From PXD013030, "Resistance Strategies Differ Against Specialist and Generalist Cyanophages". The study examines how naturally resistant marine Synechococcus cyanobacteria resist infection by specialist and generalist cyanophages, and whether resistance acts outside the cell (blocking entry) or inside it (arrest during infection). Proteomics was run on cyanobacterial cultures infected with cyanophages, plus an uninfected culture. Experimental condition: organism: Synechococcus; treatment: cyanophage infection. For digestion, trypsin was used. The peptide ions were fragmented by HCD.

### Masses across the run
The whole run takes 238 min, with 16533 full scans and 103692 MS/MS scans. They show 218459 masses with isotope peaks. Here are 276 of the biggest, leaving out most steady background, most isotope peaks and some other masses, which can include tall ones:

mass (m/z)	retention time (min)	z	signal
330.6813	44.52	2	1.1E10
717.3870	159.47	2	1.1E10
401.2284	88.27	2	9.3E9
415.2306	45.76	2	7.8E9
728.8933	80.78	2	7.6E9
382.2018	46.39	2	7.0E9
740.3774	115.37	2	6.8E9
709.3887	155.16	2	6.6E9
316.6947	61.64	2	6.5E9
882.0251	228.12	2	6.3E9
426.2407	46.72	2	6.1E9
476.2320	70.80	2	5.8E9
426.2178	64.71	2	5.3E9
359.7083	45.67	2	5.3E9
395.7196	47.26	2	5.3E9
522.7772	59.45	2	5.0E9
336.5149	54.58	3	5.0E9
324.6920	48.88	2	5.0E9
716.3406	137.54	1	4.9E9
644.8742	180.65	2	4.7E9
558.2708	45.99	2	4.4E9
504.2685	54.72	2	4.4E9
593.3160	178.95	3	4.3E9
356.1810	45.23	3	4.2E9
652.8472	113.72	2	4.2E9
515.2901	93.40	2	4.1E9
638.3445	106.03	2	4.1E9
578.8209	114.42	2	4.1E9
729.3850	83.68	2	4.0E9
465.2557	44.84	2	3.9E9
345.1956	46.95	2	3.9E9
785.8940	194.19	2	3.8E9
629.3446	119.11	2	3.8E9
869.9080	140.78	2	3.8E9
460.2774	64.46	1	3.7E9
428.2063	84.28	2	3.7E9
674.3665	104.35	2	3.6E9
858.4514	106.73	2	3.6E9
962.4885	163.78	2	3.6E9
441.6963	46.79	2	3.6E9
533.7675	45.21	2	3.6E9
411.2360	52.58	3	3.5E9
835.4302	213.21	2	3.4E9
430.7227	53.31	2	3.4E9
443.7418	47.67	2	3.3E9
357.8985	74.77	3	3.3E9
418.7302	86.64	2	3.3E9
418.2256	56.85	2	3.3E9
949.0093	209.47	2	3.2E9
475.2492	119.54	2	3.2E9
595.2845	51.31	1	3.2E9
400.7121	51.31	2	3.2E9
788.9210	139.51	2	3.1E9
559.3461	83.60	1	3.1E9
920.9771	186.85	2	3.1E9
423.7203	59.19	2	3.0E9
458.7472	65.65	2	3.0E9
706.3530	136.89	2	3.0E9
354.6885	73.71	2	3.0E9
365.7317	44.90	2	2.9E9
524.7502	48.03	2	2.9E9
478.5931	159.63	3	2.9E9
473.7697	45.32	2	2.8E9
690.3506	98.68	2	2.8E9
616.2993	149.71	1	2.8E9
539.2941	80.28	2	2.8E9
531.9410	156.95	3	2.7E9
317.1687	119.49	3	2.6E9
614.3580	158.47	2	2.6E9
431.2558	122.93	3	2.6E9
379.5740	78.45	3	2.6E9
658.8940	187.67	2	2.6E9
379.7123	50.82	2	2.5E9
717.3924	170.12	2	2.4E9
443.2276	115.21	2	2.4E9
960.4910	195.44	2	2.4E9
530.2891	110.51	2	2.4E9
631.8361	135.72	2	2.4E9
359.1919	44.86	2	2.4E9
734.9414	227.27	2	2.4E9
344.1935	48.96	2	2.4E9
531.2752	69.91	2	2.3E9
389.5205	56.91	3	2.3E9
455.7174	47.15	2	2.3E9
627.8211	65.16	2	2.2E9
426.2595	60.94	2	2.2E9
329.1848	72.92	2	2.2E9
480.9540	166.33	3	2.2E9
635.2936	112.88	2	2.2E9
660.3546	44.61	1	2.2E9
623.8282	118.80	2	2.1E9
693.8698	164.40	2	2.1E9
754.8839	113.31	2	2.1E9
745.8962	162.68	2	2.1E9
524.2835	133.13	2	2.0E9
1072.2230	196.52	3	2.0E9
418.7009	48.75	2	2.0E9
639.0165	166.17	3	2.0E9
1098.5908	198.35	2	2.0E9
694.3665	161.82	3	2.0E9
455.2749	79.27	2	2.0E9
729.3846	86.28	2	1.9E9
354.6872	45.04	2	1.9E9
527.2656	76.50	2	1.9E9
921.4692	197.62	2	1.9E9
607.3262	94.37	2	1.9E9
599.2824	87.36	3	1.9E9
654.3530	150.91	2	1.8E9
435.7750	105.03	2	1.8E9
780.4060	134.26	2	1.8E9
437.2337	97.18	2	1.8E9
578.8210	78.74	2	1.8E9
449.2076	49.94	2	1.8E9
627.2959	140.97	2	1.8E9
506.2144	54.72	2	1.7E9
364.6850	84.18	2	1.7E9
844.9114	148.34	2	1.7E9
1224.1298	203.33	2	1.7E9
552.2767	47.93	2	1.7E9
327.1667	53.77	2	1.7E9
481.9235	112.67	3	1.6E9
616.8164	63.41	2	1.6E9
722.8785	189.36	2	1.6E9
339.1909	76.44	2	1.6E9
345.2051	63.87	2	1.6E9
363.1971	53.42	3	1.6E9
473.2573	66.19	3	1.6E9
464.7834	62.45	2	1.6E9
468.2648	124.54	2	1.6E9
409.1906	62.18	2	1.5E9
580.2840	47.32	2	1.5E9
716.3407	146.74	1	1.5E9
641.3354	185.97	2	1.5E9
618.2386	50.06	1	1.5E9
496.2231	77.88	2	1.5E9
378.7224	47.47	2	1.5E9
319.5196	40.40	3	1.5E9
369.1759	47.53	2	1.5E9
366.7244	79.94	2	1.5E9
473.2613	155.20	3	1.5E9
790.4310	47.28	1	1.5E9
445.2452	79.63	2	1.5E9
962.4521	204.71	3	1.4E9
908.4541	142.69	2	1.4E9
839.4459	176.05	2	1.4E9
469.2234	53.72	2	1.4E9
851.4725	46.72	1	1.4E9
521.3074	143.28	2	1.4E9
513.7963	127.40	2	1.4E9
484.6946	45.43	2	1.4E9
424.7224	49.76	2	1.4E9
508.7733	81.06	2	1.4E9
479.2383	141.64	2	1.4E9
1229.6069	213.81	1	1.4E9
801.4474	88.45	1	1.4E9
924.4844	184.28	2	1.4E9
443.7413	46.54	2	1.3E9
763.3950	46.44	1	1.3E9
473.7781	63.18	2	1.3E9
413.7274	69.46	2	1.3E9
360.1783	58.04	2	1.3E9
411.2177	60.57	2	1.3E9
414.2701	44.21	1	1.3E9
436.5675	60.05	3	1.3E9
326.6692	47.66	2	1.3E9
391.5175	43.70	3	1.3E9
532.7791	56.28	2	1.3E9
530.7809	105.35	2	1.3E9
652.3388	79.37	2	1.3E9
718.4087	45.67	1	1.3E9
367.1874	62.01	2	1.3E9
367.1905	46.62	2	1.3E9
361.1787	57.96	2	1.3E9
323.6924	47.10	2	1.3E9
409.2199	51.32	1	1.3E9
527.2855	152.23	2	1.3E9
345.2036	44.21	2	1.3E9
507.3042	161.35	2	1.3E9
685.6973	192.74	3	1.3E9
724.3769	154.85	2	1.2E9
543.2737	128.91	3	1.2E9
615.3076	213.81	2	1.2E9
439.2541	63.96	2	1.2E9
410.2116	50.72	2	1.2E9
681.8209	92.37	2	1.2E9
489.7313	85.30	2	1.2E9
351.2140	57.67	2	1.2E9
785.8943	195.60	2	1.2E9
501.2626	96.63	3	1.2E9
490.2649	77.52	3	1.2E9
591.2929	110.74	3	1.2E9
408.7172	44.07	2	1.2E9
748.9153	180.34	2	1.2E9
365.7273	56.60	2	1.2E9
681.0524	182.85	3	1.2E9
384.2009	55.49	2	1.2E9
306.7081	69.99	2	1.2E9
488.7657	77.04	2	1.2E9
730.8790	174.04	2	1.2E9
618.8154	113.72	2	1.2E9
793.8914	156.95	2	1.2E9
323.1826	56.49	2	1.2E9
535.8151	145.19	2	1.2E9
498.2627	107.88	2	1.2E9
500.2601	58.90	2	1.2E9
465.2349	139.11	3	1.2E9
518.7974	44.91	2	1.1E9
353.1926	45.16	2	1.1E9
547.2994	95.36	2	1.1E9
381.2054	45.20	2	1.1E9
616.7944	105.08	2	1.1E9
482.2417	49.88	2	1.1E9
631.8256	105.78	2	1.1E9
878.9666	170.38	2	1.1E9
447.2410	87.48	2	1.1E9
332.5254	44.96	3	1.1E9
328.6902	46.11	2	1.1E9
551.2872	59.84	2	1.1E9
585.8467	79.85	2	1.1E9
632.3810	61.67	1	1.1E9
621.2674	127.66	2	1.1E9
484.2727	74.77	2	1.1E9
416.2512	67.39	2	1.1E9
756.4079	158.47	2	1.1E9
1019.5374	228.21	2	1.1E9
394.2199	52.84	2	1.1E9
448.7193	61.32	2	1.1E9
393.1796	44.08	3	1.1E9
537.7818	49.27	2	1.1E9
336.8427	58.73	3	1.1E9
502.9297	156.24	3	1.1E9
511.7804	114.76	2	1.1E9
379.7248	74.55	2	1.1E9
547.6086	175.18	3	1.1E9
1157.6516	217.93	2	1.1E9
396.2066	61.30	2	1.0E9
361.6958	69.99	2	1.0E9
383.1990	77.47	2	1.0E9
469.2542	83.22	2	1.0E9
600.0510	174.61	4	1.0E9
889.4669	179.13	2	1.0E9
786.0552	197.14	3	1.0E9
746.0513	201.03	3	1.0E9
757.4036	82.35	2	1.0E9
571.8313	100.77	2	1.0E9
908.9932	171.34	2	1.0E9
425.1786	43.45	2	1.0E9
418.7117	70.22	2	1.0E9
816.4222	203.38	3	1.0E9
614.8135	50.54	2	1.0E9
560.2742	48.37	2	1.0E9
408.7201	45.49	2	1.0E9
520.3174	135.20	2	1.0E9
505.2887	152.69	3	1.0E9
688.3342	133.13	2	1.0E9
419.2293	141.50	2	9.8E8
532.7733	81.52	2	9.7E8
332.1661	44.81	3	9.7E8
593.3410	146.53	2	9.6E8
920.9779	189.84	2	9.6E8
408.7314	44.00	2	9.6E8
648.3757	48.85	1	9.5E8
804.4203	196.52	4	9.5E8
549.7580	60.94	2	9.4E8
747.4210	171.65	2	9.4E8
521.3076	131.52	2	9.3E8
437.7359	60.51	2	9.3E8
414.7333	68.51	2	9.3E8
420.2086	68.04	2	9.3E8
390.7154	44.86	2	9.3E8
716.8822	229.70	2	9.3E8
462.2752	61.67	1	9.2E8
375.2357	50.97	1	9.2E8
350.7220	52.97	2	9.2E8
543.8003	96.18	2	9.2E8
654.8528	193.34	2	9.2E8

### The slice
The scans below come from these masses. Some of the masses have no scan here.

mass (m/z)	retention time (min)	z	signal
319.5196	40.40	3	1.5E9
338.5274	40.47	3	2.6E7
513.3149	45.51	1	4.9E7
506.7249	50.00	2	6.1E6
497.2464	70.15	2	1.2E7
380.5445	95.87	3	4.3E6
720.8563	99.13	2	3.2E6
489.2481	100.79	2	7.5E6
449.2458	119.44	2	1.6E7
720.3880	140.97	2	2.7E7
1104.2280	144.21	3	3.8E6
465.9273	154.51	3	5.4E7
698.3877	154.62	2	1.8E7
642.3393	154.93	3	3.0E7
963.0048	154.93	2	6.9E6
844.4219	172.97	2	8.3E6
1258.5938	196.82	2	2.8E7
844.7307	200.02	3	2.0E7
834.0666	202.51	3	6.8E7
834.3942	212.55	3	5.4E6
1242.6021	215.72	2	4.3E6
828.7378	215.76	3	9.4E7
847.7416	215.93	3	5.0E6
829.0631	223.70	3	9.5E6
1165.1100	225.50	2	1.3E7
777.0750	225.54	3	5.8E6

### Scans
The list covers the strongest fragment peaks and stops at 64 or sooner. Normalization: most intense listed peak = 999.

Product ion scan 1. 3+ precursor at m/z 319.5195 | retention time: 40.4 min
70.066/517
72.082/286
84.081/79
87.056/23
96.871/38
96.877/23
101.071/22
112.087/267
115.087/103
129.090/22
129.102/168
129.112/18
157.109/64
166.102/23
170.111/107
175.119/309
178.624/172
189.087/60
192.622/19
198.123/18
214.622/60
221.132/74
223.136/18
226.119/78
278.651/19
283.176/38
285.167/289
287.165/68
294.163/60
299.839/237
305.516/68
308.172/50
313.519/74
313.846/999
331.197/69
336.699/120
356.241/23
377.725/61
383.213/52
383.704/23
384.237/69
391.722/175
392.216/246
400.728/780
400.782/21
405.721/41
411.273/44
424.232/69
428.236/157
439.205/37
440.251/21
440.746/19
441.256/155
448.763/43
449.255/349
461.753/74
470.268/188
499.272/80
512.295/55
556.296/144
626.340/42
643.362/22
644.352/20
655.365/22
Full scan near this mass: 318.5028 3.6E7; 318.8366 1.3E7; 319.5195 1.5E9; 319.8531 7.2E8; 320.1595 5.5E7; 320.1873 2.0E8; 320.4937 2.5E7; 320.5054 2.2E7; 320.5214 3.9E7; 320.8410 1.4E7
Peak identities: 175.119 is y1 | 223.136 is y3(2+) | 287.165 is y5(2+) | 336.699 is y6(2+) | 400.728 is y7(2+) | 285.167 is b2 | 384.237 is b3 | 192.622 is b3(2+) | 441.256 is b4 | 221.132 is b4(2+) | 512.295 is b5 | 626.340 is b6 | 391.722 is b7(2+) | 157.109 is y1-H2O | 428.236 is y3-NH3 | 214.622 is y3-NH3(2+) | 499.272 is y4-NH3 | 556.296 is y5-NH3 | 278.651 is y5-NH3(2+) | 655.365 is y6-NH3 | 392.216 is y7-NH3(2+) | 424.232 is b4-NH3 | 383.213 is b7-NH3(2+) | 129.112 is a1 | 356.241 is a3 | 313.519 is p-H2O(3+) | 313.846 is p-NH3(3+) | 72.082 is imm. V | 87.056 is imm. N | 101.071 is imm. Q | 112.087 is imm. R-NH3
Peptide call: RQVGANRR, highly likely, 90%

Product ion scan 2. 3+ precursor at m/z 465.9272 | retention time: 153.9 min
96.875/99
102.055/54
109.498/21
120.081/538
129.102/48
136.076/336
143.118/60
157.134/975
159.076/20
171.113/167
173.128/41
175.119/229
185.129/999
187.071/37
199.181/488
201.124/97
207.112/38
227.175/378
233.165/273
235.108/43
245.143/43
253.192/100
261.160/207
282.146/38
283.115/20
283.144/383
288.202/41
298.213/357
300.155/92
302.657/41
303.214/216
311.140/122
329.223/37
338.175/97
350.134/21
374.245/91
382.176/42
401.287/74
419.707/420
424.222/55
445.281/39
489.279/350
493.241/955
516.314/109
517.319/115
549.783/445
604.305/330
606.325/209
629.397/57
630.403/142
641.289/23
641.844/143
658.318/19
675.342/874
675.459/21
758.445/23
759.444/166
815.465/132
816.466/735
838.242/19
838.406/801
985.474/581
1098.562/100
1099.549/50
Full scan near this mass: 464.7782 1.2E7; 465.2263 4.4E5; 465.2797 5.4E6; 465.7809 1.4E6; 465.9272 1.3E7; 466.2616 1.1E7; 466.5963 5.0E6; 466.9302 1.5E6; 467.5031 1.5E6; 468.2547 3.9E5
Peak identities: 175.119 is y1 | 303.214 is y2 | 489.279 is y4 | 245.143 is y4(2+) | 604.305 is y5 | 302.657 is y5(2+) | 675.342 is y6 | 338.175 is y6(2+) | 838.406 is y7 | 419.707 is y7(2+) | 985.474 is y8 | 493.241 is y8(2+) | 1098.562 is y9 | 549.783 is y9(2+) | 606.325 is y10(2+) | 641.844 is y11(2+) | 185.129 is b2 | 298.213 is b3 | 658.318 is y6-NH3 | 157.134 is a2 | 159.076 is int AD-CO | 187.071 is int AD | 199.181 is int LL-CO | 207.112 is int YA-CO | 227.175 is int LL | 233.165 is int LF-CO | 235.108 is int YA | 261.160 is int LF | 283.144 is int FY-CO | 311.140 is int FY | 350.134 is int YAD | 374.245 is int LLF | 382.176 is int FYA | 424.222 is int LFY | 445.281 is int ALLF | 102.055 is imm. E | 120.081 is imm. F | 136.076 is imm. Y
Peptide call: LALLFYADGEKR, almost certain, 99%

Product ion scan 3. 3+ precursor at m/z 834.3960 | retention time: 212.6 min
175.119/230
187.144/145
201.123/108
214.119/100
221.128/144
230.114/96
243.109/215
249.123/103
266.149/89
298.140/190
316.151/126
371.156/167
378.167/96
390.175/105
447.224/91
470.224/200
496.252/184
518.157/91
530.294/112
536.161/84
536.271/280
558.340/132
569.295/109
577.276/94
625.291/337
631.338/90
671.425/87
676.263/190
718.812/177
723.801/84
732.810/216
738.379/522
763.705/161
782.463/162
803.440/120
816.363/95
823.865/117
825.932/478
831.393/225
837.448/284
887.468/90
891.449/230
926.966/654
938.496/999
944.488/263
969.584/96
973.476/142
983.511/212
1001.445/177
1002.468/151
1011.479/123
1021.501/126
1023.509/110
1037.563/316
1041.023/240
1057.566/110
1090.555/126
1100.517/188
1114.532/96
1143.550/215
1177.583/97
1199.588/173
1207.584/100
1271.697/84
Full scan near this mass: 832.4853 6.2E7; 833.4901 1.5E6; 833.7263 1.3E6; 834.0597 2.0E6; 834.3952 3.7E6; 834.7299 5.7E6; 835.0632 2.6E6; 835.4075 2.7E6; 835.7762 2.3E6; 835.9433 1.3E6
Peak identities: 175.119 is y1 | 496.252 is y4 | 625.291 is y5 | 738.379 is y6 | 837.448 is y7 | 938.496 is y8 | 1037.563 is y9 | 825.932 is y14(2+) | 891.449 is y15(2+) | 926.966 is y16(2+) | 983.511 is y17(2+) | 1041.023 is y18(2+) | 1114.532 is y19(2+) | 536.161 is b5 | 676.263 is b12(2+) | 732.810 is b13(2+) | 518.157 is b5-H2O | 723.801 is b13-H2O(2+) | 823.865 is b15-H2O(2+) | 201.123 is int VT
Peptide call: AN(+0.98)SM(+15.99)DIAMDRDNLVTVIESAYR, highly likely, 95%

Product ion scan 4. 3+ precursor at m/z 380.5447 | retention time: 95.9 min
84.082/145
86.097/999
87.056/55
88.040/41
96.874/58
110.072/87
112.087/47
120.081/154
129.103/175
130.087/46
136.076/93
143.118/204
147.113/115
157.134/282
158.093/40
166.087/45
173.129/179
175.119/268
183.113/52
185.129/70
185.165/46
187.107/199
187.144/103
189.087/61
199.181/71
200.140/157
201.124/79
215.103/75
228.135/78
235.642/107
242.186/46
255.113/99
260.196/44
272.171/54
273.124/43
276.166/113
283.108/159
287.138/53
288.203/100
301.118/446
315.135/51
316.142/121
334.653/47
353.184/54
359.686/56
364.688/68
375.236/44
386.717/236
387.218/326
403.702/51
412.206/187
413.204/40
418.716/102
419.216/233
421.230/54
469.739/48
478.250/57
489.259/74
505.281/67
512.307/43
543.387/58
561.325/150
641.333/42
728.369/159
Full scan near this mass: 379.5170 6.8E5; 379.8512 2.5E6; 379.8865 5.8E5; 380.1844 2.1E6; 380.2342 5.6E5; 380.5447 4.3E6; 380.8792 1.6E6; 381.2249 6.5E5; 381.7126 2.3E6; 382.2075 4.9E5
Peak identities: 175.119 is y1 | 375.236 is y3 | 641.333 is y5 | 728.369 is y6 | 364.688 is y6(2+) | 421.230 is y7(2+) | 478.250 is y8(2+) | 185.129 is b2 | 158.093 is y1-NH3 | 469.739 is y8-NH3(2+) | 157.134 is a2 | 86.097 is imm. L/I | 87.056 is imm. N | 110.072 is imm. H | 112.087 is imm. R-NH3
Peptide call: ALNLSEHLSR, almost certain, 99%

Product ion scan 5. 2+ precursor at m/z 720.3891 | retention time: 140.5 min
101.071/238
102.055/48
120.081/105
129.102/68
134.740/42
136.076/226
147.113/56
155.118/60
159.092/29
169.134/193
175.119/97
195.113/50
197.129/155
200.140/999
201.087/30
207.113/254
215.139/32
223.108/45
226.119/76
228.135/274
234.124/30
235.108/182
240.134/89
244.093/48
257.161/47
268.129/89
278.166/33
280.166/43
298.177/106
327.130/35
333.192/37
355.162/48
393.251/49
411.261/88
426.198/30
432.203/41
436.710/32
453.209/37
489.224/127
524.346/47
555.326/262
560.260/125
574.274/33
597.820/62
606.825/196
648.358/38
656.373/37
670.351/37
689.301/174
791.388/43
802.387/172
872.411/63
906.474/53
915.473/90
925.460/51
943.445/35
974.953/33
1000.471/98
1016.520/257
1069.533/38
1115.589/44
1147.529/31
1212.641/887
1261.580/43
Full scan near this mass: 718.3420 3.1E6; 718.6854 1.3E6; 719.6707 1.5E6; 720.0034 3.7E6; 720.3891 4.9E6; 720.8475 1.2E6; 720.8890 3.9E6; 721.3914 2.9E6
Peak identities: 175.119 is y1 | 432.203 is y3 | 489.224 is y4 | 560.260 is y5 | 689.301 is y6 | 802.387 is y7 | 915.473 is y8 | 1016.520 is y9 | 1115.589 is y10 | 1212.641 is y11 | 606.825 is y11(2+) | 228.135 is b2 | 597.820 is y11-H2O(2+) | 101.071 is a1 | 200.140 is a2 | 169.134 is int VP-CO | 197.129 is int VP | 201.087 is int EA | 215.139 is int TL | 226.119 is int AGP | 280.166 is int PVT-H2O | 298.177 is int PVT | 355.162 is int EAGP | 411.261 is int PVTL | 524.346 is int PVTLI | 102.055 is imm. E
Peptide call: (+57.02)-AVPVTLIEAGPC(+57.02)R, more likely than not, 65%

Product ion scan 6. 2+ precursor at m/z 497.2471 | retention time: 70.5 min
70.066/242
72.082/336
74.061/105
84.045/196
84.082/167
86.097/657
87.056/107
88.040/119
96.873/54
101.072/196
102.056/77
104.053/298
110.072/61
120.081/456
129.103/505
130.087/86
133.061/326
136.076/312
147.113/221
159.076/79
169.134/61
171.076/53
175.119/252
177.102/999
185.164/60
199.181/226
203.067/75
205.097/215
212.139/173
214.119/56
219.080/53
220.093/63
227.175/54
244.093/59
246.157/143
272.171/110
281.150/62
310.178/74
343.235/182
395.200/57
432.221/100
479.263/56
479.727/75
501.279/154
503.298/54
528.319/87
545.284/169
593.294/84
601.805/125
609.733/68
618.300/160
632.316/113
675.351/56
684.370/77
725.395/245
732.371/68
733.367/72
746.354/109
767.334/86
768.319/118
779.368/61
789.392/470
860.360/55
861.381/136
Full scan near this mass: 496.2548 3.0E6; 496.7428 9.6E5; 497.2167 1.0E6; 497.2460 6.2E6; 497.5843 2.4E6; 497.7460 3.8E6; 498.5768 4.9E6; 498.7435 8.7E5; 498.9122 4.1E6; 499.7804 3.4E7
Peak identities: 147.113 is y1 | 343.235 is y3 | 528.319 is y5 | 675.351 is y6 | 732.371 is y7 | 789.392 is y8 | 395.200 is y8(2+) | 205.097 is b2 | 129.103 is y1-H2O | 130.087 is y1-NH3 | 725.395 is y8-CH4SO | 177.102 is a2 | 70.066 is imm. P | 72.082 is imm. V | 84.082 is imm. K-NH3 | 87.056 is imm. N | 104.053 is imm. M | 120.081 is imm. F
Peptide call: GFGGM(+15.99)ANPVK, almost certain, 99%
Probable second peptide in the scan: MDQWQER, 2+, precursor 496.72. Ions: 175.119 is y1 | 432.221 is y3 | 618.300 is y4 | 746.354 is y5 | 861.381 is y6

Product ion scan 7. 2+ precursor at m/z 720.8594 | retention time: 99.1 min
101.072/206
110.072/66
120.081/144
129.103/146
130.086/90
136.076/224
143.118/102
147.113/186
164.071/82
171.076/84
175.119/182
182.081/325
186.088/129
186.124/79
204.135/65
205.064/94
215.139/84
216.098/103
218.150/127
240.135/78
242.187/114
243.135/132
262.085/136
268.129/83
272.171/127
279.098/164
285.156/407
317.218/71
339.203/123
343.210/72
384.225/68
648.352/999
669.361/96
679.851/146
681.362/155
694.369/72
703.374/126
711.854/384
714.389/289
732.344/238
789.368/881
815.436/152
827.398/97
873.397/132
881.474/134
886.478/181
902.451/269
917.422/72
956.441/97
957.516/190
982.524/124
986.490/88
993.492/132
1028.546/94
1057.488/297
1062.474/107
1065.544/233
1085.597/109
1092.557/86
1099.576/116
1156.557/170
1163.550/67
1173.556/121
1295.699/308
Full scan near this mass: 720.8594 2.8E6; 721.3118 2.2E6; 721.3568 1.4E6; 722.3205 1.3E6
Peak identities: 147.113 is y1 | 218.150 is y2 | 317.218 is y3 | 827.398 is y7 | 956.441 is y8 | 1057.488 is y9 | 1156.557 is y10 | 186.088 is b2 | 285.156 is b3 | 384.225 is b4 | 129.103 is y1-H2O | 130.086 is y1-NH3 | 993.492 is y9-CH4SO | 1092.557 is y10-CH4SO | 268.129 is b3-NH3 | 101.072 is a1 | 711.854 is p-H2O(2+) | 136.076 is imm. Y
Peptide call: QGVVTEEM(+15.99)AYVAK, almost certain, 99%

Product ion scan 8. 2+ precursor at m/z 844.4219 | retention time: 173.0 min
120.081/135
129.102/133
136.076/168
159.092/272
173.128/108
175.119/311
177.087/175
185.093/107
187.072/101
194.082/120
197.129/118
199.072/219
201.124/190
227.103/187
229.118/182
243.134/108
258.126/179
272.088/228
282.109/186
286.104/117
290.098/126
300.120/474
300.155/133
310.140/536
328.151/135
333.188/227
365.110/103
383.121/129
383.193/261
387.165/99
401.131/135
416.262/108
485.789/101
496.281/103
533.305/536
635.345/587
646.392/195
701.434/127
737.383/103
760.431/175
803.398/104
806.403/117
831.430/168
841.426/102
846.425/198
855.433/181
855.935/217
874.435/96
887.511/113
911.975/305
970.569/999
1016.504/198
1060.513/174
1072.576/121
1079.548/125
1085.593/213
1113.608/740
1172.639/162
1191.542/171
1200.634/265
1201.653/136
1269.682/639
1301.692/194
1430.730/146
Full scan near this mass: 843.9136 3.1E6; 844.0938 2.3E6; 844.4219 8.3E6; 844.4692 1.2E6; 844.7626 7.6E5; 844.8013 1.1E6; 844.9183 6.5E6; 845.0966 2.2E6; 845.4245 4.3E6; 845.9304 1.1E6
Peak identities: 175.119 is y1 | 416.262 is y3 | 701.434 is y6 | 887.511 is y7 | 1113.608 is y9 | 1200.634 is y10 | 1301.692 is y11 | 1430.730 is y12 | 258.126 is b2 | 387.165 is b3 | 159.092 is imm. W
Peptide call: WAETSPEWSVVIQR, highly likely, 90%

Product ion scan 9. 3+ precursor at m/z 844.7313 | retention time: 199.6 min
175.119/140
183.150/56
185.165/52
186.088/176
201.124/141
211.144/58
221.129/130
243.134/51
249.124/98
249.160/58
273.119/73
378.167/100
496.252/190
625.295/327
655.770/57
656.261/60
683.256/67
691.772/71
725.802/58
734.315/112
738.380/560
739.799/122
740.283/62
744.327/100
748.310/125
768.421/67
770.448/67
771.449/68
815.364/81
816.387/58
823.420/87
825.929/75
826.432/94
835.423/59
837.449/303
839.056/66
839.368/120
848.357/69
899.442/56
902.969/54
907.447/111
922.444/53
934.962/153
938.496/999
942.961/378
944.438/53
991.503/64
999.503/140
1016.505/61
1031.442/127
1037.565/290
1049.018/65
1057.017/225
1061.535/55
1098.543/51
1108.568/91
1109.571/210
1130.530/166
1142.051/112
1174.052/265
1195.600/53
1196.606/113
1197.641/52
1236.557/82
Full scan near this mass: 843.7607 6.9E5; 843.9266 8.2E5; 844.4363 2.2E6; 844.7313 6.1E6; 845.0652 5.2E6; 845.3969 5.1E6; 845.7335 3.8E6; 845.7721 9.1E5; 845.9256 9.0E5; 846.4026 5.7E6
Compared with scan 3, the neutral mass is about 31.01 Da heavier. Recurring here: that scan's y1, y4, y5, y6, y7, y8, y9 and y14(2+). Shifted by that mass, divided by the ion's charge: scan 3's b12(2+) to 691.772, b13(2+) to 748.310.
Peak identities: 175.119 is y1 | 496.252 is y4 | 625.295 is y5 | 738.380 is y6 | 837.449 is y7 | 938.496 is y8 | 1037.565 is y9 | 768.421 is y13(2+) | 825.929 is y14(2+) | 907.447 is y15(2+) | 942.961 is y16(2+) | 999.503 is y17(2+) | 1057.017 is y18(2+) | 1130.530 is y19(2+) | 1174.052 is y20(2+) | 186.088 is b2 | 273.119 is b3 | 691.772 is b12(2+) | 748.310 is b13(2+) | 1098.543 is y19-CH4SO(2+) | 1142.051 is y20-CH4SO(2+) | 683.256 is b12-NH3(2+) | 739.799 is b13-NH3(2+) | 839.368 is b15-H2O(2+) | 839.056 is p-NH3(3+) | 201.124 is int VT | 243.134 is int IE | 826.432 is y14(2+) isotope
Peptide call: ANSM(+15.99)DIAM(+31.99)DRDNLVTVIESAYR, highly likely, 90%

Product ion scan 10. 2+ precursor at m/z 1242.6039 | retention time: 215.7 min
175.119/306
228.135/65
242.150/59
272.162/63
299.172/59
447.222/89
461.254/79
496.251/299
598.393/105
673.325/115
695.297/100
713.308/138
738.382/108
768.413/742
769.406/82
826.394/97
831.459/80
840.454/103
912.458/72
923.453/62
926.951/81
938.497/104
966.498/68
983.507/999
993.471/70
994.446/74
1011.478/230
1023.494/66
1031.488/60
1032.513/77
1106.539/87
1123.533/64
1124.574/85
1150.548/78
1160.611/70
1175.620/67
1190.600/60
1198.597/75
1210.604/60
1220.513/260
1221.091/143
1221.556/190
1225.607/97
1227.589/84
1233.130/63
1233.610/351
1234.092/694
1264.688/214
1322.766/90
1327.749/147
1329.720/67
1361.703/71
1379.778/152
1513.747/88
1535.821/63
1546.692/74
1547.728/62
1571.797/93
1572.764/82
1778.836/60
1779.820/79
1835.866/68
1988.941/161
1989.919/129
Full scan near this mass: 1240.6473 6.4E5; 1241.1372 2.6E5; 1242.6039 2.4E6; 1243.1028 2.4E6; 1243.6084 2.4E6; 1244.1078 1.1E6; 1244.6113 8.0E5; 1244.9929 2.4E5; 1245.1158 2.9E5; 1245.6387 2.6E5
Against scan 3, the neutral mass is about 16.97 Da lighter. Recurring here: scan 3's y1, y4, y6, y8 and y17(2+).
Peak identities: 175.119 is y1 | 496.251 is y4 | 738.382 is y6 | 938.497 is y8 | 1264.688 is y11 | 1535.821 is y13 | 768.413 is y13(2+) | 983.507 is y17(2+) | 1106.539 is y19(2+) | 1220.513 is b11 | 1546.692 is b14 | 1988.941 is b18 | 1361.703 is y12-H2O | 1032.513 is y18-NH3(2+) | 1234.092 is p-NH3(2+) | 228.135 is int NL
Peptide call: ANSMDIAMDRDNLVTVIESAYR, highly likely, 90%

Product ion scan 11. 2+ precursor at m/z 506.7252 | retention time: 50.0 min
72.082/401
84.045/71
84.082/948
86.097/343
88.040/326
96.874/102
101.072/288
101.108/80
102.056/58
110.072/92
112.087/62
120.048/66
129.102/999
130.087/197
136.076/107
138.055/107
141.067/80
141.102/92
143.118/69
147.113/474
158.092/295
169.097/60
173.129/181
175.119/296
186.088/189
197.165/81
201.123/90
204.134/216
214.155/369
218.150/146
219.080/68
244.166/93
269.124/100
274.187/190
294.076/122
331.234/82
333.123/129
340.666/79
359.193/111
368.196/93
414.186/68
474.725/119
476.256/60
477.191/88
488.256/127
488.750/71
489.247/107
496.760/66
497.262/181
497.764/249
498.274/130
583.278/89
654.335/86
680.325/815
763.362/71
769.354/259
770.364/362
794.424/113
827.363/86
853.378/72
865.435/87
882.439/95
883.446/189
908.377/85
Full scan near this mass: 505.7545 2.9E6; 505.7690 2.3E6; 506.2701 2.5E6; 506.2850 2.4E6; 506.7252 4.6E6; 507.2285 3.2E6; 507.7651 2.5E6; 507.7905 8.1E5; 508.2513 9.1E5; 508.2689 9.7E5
Peak identities: 147.113 is y1 | 204.134 is y2 | 583.278 is y5 | 680.325 is y6 | 340.666 is y6(2+) | 827.363 is y7 | 414.186 is y7(2+) | 186.088 is b2 | 333.123 is b3 | 129.102 is y1-H2O | 130.087 is y1-NH3 | 763.362 is y7-CH4SO | 269.124 is b3-CH4SO | 158.092 is a2 | 474.725 is p-CH4SO(2+) | 84.045 is imm. E-H2O | 84.082 is imm. K-NH3 | 101.108 is imm. K | 102.056 is imm. E | 136.076 is imm. Y
Peptide call: NAM(+15.99)PSYEGK, almost certain, 99%

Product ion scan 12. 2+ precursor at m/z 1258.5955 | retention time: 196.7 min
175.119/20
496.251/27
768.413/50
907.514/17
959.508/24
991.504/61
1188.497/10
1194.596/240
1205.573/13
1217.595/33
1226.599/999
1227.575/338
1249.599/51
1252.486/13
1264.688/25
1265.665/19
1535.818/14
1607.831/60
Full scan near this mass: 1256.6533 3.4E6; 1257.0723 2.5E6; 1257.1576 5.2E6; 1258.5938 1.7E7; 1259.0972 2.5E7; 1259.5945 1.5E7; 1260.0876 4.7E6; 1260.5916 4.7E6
Against scan 9, the neutral mass is about 16.00 Da lighter. The peaks in common include scan 9's y1, y4 and y13(2+). Shifted by that mass, divided by the ion's charge: scan 9's y17(2+) to 991.504.
Peak identities: 175.119 is y1 | 496.251 is y4 | 1264.688 is y11 | 1535.818 is y13 | 768.413 is y13(2+) | 991.504 is y17(2+) | 1252.486 is b11 | 959.508 is y17-CH4SO(2+) | 1188.497 is b11-CH4SO | 1226.599 is p-CH4SO(2+)
Peptide call: ANSM(+15.99)DIAM(+15.99)DRDNLVTVIESAYR, about even, 60%

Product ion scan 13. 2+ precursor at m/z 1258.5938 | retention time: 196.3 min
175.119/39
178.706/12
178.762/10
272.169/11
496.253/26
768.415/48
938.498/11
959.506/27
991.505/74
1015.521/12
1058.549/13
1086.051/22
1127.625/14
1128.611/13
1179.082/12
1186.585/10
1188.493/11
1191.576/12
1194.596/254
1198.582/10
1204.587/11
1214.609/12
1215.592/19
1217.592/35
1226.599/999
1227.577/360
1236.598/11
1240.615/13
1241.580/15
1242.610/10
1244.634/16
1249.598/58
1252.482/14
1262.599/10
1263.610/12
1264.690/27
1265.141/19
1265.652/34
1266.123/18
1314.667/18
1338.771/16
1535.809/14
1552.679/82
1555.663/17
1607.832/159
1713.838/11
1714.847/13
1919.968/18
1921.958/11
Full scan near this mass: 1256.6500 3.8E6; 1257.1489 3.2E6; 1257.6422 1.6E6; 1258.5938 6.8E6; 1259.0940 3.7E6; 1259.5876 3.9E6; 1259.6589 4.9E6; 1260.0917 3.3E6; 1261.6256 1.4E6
Compared with scan 3, this peptide measures about 15.01 Da heavier. The peaks in common include scan 3's y1, y4 and y8.
Peak identities: 175.119 is y1 | 496.253 is y4 | 938.498 is y8 | 1264.690 is y11 | 1535.809 is y13 | 768.415 is y13(2+) | 991.505 is y17(2+) | 1252.482 is b11 | 959.506 is y17-CH4SO(2+) | 1188.493 is b11-CH4SO | 1226.599 is p-CH4SO(2+) | 1249.598 is p-H2O(2+)
Peptide call: ANSM(+15.99)DIAM(+15.99)DRDNLVTVIESAYR, highly likely, 90%

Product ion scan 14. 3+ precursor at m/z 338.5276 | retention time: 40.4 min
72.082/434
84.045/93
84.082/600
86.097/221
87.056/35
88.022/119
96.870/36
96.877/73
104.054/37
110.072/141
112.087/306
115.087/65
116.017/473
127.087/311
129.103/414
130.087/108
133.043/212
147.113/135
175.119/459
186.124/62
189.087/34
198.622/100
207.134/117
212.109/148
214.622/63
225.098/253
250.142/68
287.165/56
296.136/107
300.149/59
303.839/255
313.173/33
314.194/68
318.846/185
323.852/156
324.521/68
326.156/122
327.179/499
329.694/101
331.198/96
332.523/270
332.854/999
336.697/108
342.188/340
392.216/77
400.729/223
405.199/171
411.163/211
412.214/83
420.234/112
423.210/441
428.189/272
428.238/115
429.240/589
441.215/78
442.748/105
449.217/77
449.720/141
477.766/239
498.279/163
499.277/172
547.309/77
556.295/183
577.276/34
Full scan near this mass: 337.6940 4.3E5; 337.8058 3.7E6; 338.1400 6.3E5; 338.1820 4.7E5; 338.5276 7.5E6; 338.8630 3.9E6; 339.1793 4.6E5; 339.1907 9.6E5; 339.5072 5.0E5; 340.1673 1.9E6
Against scan 1, the neutral mass is about 57.02 Da heavier. Shared peaks include scan 1's y1, y5(2+), y6(2+) and y7(2+). Shifted by that mass, divided by the ion's charge: that scan's b2 to 342.188, b4 to 498.279, b7(2+) to 420.234.
Peak identities: 175.119 is y1 | 287.165 is y5(2+) | 336.697 is y6(2+) | 400.729 is y7(2+) | 342.188 is b2 | 498.279 is b4 | 420.234 is b7(2+) | 428.238 is y3-NH3 | 214.622 is y3-NH3(2+) | 499.277 is y4-NH3 | 250.142 is y4-NH3(2+) | 556.295 is y5-NH3 | 392.216 is y7-NH3(2+) | 314.194 is a2 | 332.523 is p-H2O(3+) | 332.854 is p-NH3(3+) | 72.082 is imm. V | 84.045 is imm. Q-NH3 | 87.056 is imm. N | 112.087 is imm. R-NH3
Peptide call: (+57.02)-RQVGANRR, more likely than not, 65%

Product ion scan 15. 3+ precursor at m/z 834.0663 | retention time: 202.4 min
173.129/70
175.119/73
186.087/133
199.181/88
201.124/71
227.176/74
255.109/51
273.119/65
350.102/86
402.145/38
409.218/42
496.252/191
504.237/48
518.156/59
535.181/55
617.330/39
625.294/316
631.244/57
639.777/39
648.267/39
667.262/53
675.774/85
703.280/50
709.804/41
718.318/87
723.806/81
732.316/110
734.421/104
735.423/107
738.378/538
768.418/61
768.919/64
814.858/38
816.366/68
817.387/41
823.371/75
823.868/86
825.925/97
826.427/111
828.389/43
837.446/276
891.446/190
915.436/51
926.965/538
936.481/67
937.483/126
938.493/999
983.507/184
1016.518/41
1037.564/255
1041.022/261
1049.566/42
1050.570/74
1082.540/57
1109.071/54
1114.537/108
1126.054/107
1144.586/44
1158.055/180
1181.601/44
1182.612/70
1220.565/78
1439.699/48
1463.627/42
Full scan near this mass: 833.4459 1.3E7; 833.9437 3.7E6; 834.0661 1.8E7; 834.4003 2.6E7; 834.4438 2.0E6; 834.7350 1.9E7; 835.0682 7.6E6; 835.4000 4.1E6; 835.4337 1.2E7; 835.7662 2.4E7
Relative to scan 13, this peptide measures about 16.00 Da lighter. The peaks in common include scan 13's y1, y4, y8 and y13(2+). Shifted by that mass, divided by the ion's charge: scan 13's y17(2+) to 983.507.
Peak identities: 175.119 is y1 | 409.218 is y3 | 496.252 is y4 | 625.294 is y5 | 738.378 is y6 | 837.446 is y7 | 938.493 is y8 | 1037.564 is y9 | 768.418 is y13(2+) | 825.925 is y14(2+) | 891.446 is y15(2+) | 926.965 is y16(2+) | 983.507 is y17(2+) | 1041.022 is y18(2+) | 1114.537 is y19(2+) | 1158.055 is y20(2+) | 186.087 is b2 | 273.119 is b3 | 535.181 is b5 | 648.267 is b6 | 675.774 is b12(2+) | 1463.627 is b13 | 732.316 is b13(2+) | 1082.540 is y19-CH4SO(2+) | 1126.054 is y20-CH4SO(2+) | 255.109 is b3-H2O | 402.145 is b4-H2O | 518.156 is b5-NH3 | 631.244 is b6-NH3 | 667.262 is b12-NH3(2+) | 723.806 is b13-NH3(2+) | 823.371 is b15-H2O(2+) | 823.868 is b15-NH3(2+) | 828.389 is p-NH3(3+) | 173.129 is int VT-CO | 201.124 is int VT | 350.102 is int SM(+15.99)D | 768.919 is y13(2+) isotope | 826.427 is y14(2+) isotope
Peptide call: ANSM(+15.99)DIAMDRDNLVTVIESAYR, almost certain, 99%

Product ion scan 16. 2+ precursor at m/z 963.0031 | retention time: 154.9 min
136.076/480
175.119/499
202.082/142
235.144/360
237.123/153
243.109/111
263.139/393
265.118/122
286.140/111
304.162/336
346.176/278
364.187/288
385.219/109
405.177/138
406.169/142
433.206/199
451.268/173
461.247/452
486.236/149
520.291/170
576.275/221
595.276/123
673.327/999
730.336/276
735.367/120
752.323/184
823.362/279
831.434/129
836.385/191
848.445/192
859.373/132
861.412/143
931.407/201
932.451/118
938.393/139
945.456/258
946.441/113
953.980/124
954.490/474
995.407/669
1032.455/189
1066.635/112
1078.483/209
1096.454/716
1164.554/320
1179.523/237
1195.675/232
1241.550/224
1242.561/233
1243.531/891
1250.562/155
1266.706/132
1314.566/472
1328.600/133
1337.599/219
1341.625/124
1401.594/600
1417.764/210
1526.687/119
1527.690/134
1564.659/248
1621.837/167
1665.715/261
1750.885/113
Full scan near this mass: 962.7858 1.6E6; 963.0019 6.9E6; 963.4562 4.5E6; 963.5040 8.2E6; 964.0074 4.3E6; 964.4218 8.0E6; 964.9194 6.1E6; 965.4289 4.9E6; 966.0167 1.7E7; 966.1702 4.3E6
Peak identities: 175.119 is y1 | 304.162 is y2 | 433.206 is y3 | 730.336 is y6 | 859.373 is y7 | 385.219 is b3 | 1066.635 is b10 | 1195.675 is b11 | 1266.706 is b12 | 1621.837 is b15 | 1750.885 is b16 | 954.490 is p-NH3(2+)
Peptide call: RVELALLAAEEAPEEER, highly likely, 90%

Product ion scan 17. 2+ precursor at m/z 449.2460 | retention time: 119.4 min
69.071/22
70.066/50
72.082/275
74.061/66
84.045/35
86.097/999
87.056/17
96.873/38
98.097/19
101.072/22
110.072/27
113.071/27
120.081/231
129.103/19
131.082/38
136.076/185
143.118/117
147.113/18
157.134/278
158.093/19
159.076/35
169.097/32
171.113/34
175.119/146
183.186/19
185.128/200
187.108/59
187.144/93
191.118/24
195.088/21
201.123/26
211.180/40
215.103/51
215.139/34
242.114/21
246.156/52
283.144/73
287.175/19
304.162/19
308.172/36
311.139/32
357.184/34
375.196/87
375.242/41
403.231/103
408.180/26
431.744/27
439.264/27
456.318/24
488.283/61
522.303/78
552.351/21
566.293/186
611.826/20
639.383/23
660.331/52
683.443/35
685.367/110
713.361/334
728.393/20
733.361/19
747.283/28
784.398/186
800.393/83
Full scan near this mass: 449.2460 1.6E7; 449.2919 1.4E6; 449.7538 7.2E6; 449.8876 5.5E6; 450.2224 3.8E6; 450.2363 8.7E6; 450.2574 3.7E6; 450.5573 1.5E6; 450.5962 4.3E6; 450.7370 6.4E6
Peak identities: 175.119 is y1 | 304.162 is y2 | 403.231 is y3 | 566.293 is y4 | 713.361 is y5 | 357.184 is y5(2+) | 784.398 is y6 | 185.128 is b2 | 158.093 is y1-NH3 | 157.134 is a2 | 283.144 is int FY-CO | 311.139 is int FY | 72.082 is imm. V | 84.045 is imm. E-H2O | 86.097 is imm. L/I | 120.081 is imm. F | 136.076 is imm. Y
Peptide call: IAFYVER, almost certain, 99%

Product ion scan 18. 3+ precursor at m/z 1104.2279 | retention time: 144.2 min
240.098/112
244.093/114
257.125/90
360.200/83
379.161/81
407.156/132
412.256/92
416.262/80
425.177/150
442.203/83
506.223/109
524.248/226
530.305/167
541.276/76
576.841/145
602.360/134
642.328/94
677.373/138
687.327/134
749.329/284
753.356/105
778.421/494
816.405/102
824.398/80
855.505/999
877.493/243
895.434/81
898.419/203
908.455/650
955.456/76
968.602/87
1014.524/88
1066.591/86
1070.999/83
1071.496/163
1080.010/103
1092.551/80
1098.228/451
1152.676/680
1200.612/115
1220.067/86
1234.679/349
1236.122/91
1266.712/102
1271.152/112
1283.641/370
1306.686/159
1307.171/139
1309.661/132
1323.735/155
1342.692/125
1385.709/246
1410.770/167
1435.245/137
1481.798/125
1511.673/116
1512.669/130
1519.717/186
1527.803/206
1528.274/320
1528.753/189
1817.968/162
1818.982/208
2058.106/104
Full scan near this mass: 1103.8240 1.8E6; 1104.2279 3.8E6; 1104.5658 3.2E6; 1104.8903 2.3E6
Peak identities: 416.262 is y3 | 602.360 is y5 | 855.505 is y8 | 968.602 is y9 | 1152.676 is y11 | 576.841 is y11(2+) | 1266.712 is y12 | 1323.735 is y13 | 1410.770 is y14 | 1481.798 is y15 | 1271.152 is y26(2+) | 1306.686 is y27(2+) | 1385.709 is y29(2+) | 1435.245 is y30(2+) | 1527.803 is y32(2+) | 257.125 is b2 | 442.203 is b4 | 541.276 is b5 | 1080.010 is b23(2+) | 240.098 is b2-NH3 | 425.177 is b4-NH3 | 524.248 is b5-NH3 | 753.356 is b8-NH3 | 824.398 is b9-NH3 | 895.434 is b10-NH3 | 1070.999 is b23-H2O(2+) | 1071.496 is b23-NH3(2+) | 1220.067 is b26-NH3(2+) | 1098.228 is p-H2O(3+)
Peptide call: QQGQVSAAAASASQKEESAASGNPSLPGVSVLQR, highly likely, 90%

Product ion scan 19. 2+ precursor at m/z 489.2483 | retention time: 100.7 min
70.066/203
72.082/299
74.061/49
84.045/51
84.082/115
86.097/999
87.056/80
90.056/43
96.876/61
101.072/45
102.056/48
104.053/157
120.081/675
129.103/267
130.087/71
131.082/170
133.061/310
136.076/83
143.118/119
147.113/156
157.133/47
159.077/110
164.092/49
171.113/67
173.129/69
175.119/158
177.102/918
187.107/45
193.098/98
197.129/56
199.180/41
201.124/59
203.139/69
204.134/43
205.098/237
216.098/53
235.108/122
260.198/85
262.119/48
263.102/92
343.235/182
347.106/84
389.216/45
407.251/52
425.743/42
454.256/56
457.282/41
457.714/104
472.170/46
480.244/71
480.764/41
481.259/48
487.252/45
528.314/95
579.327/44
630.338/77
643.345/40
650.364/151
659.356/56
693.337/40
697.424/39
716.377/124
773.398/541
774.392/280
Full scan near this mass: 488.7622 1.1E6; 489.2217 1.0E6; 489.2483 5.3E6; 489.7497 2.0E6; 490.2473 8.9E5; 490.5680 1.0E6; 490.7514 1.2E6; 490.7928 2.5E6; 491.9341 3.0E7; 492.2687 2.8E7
Against scan 6, this peptide measures about 16.00 Da lighter. Shared peaks include scan 6's b2, y1, y3 and y5. Moved by the same mass: scan 6's y6 to 659.356, y7 to 716.377, y8 to 773.398.
Peak identities: 147.113 is y1 | 343.235 is y3 | 457.282 is y4 | 528.314 is y5 | 659.356 is y6 | 716.377 is y7 | 773.398 is y8 | 205.098 is b2 | 262.119 is b3 | 129.103 is y1-H2O | 130.087 is y1-NH3 | 177.102 is a2 | 480.244 is p-H2O(2+) | 197.129 is int PV | 70.066 is imm. P | 72.082 is imm. V | 84.082 is imm. K-NH3 | 87.056 is imm. N | 104.053 is imm. M | 120.081 is imm. F
Peptide call: GFGGMANPVK, almost certain, 99%

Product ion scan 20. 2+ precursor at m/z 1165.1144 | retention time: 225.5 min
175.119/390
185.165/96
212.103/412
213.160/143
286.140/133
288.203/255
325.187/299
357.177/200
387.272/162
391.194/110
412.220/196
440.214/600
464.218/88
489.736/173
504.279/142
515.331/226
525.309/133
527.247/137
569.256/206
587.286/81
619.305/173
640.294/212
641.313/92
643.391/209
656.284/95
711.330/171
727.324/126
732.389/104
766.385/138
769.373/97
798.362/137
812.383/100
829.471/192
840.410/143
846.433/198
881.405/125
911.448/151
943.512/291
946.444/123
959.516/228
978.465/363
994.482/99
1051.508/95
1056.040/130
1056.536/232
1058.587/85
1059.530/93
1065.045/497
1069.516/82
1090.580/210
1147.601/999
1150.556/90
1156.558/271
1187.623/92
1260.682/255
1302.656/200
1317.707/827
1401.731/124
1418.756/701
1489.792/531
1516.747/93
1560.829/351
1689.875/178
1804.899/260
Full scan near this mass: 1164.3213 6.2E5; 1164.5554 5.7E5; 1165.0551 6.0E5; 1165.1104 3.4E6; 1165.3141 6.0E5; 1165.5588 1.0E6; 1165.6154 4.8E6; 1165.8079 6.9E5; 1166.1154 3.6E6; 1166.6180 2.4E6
Peak identities: 175.119 is y1 | 288.203 is y2 | 387.272 is y3 | 515.331 is y4 | 643.391 is y5 | 829.471 is y6 | 943.512 is y7 | 1090.580 is y8 | 1147.601 is y9 | 1260.682 is y10 | 1317.707 is y11 | 1418.756 is y12 | 1489.792 is y13 | 1560.829 is y14 | 1689.875 is y15 | 1804.899 is y16 | 1065.045 is y19(2+) | 412.220 is b4 | 525.309 is b5 | 769.373 is b7 | 840.410 is b8 | 911.448 is b9 | 1069.516 is b11 | 1401.731 is y12-NH3 | 1056.040 is y19-H2O(2+) | 1056.536 is y19-NH3(2+) | 994.482 is b10-H2O | 1051.508 is b11-H2O | 185.165 is int VL-CO | 212.103 is int PN | 213.160 is int VL | 325.187 is int PNL | 440.214 is int PNLD | 569.256 is int PNLDE | 640.294 is int PNLDEA
Peptide call: ISPNLDEAATGLGFNWQQVLR, highly likely, 90%

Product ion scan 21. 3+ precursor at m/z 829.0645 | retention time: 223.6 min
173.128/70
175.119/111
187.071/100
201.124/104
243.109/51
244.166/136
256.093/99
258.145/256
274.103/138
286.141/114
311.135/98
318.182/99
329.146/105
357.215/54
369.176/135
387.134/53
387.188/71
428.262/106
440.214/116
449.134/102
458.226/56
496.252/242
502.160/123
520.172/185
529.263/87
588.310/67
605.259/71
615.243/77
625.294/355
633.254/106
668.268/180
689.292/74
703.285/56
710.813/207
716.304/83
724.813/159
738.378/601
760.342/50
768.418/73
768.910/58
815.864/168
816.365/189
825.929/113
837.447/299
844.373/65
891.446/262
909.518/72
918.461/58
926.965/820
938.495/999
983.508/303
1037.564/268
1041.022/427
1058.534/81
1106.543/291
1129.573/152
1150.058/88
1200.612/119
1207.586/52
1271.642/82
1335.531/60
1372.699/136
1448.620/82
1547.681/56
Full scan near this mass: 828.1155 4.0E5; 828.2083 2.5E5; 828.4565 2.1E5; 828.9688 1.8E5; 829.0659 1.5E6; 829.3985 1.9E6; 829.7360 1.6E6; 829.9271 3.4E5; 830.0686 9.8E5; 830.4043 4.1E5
Against scan 10, this peptide measures about 0.98 Da heavier. Recurring here: scan 10's y1, y4, y6, y8, y13(2+), y17(2+) and y19(2+). Shifted by that mass: that scan's b14 to 1547.681.
Peak identities: 175.119 is y1 | 496.252 is y4 | 625.294 is y5 | 738.378 is y6 | 837.447 is y7 | 938.495 is y8 | 1037.564 is y9 | 768.418 is y13(2+) | 825.929 is y14(2+) | 891.446 is y15(2+) | 926.965 is y16(2+) | 983.508 is y17(2+) | 1041.022 is y18(2+) | 1106.543 is y19(2+) | 1150.058 is y20(2+) | 187.071 is b2 | 274.103 is b3 | 520.172 is b5 | 633.254 is b6 | 1335.531 is b12 | 668.268 is b12(2+) | 1448.620 is b13 | 724.813 is b13(2+) | 1547.681 is b14 | 918.461 is y16-NH3(2+) | 256.093 is b3-H2O | 387.134 is b4-H2O | 502.160 is b5-H2O | 615.243 is b6-H2O | 716.304 is b13-NH3(2+) | 815.864 is b15-H2O(2+) | 605.259 is a6 | 173.128 is int VT-CO | 201.124 is int VT | 449.134 is int N(+0.98)SMD | 816.365 is b15-H2O(2+) isotope
Peptide call: AN(+0.98)SMDIAMDRDNLVTVIESAYR, almost certain, 98%

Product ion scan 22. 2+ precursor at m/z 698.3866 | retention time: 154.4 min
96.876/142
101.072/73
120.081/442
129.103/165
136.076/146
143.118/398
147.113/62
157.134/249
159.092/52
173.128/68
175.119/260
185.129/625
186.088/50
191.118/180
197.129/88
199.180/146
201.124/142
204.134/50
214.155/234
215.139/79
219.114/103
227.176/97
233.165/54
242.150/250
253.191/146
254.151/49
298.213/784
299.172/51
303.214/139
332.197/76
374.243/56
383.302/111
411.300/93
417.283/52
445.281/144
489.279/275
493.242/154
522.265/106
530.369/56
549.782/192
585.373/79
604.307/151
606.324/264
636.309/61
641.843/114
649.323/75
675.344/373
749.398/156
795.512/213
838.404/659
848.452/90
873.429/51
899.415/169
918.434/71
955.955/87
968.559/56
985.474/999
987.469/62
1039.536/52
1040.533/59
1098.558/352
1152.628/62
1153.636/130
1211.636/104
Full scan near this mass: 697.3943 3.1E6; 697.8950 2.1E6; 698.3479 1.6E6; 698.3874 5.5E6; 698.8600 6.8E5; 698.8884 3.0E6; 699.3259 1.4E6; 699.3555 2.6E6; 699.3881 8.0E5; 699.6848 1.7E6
The same neutral mass as scan 2, in a different charge state. Recurring here: scan 2's y6, y7, y8, y8(2+), y9, y9(2+), y10(2+) and y11(2+).
Peak identities: 175.119 is y1 | 303.214 is y2 | 489.279 is y4 | 604.307 is y5 | 675.344 is y6 | 838.404 is y7 | 985.474 is y8 | 493.242 is y8(2+) | 1098.558 is y9 | 549.782 is y9(2+) | 1211.636 is y10 | 606.324 is y10(2+) | 641.843 is y11(2+) | 185.129 is b2 | 298.213 is b3 | 411.300 is b4 | 157.134 is a2 | 383.302 is a4 | 199.180 is int LL-CO | 227.176 is int LL | 374.243 is int LLF | 445.281 is int ALLF | 120.081 is imm. F | 136.076 is imm. Y
Peptide call: LALLFYADGEKR, almost certain, 99%

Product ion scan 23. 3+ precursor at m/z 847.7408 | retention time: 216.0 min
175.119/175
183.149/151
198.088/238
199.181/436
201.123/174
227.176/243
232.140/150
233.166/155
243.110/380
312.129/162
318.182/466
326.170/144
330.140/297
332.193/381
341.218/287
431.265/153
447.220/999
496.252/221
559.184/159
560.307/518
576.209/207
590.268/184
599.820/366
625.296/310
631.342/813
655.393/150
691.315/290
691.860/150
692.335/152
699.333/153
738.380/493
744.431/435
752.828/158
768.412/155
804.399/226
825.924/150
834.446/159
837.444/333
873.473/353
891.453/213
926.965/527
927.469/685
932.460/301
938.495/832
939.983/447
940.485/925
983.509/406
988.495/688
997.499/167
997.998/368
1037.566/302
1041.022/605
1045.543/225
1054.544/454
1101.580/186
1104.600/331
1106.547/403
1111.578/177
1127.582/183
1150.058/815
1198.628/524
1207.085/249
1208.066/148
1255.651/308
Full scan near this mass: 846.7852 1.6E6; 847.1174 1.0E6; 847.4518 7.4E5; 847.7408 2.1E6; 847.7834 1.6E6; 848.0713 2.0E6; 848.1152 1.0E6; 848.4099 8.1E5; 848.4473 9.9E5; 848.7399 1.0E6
Relative to scan 10, this peptide measures about 57.01 Da heavier. Recurring here: that scan's y1, y4, y6, y8, y13(2+), y17(2+) and y19(2+).
Peak identities: 175.119 is y1 | 496.252 is y4 | 625.296 is y5 | 738.380 is y6 | 837.444 is y7 | 938.495 is y8 | 1037.566 is y9 | 768.412 is y13(2+) | 825.924 is y14(2+) | 891.453 is y15(2+) | 926.965 is y16(2+) | 983.509 is y17(2+) | 1041.022 is y18(2+) | 1106.547 is y19(2+) | 1150.058 is y20(2+) | 1207.085 is y21(2+) | 243.110 is b2 | 330.140 is b3 | 576.209 is b5 | 752.828 is b13(2+) | 312.129 is b3-H2O | 559.184 is b5-NH3 | 927.469 is y16(2+) isotope
Peptide call: (+57.02)-ANSMDIAMDRDNLVTVIESAYR, more likely than not, 70%

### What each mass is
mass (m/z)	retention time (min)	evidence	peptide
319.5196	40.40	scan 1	RQVGANRR
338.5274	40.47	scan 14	(+57.02)-RQVGANRR (uncertain)
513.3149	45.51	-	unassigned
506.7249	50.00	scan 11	NAM(+15.99)PSYEGK
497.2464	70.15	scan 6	GFGGM(+15.99)ANPVK
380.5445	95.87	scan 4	ALNLSEHLSR
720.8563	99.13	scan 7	QGVVTEEM(+15.99)AYVAK
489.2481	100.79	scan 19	GFGGMANPVK
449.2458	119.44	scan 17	IAFYVER
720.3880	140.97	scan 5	(+57.02)-AVPVTLIEAGPC(+57.02)R (uncertain)
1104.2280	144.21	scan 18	QQGQVSAAAASASQKEESAASGNPSLPGVSVLQR
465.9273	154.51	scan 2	LALLFYADGEKR
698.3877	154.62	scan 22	LALLFYADGEKR
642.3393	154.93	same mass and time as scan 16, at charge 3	RVELALLAAEEAPEEER
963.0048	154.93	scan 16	RVELALLAAEEAPEEER
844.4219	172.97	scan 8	WAETSPEWSVVIQR
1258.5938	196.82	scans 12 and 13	ANSM(+15.99)DIAM(+15.99)DRDNLVTVIESAYR
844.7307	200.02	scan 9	ANSM(+15.99)DIAM(+31.99)DRDNLVTVIESAYR
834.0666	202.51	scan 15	ANSM(+15.99)DIAMDRDNLVTVIESAYR
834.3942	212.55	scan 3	AN(+0.98)SM(+15.99)DIAMDRDNLVTVIESAYR
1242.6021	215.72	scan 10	ANSMDIAMDRDNLVTVIESAYR
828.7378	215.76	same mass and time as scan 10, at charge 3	ANSMDIAMDRDNLVTVIESAYR
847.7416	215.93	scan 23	(+57.02)-ANSMDIAMDRDNLVTVIESAYR (uncertain)
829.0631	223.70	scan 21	AN(+0.98)SMDIAMDRDNLVTVIESAYR
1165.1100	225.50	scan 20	ISPNLDEAATGLGFNWQQVLR
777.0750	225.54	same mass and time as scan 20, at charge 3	ISPNLDEAATGLGFNWQQVLR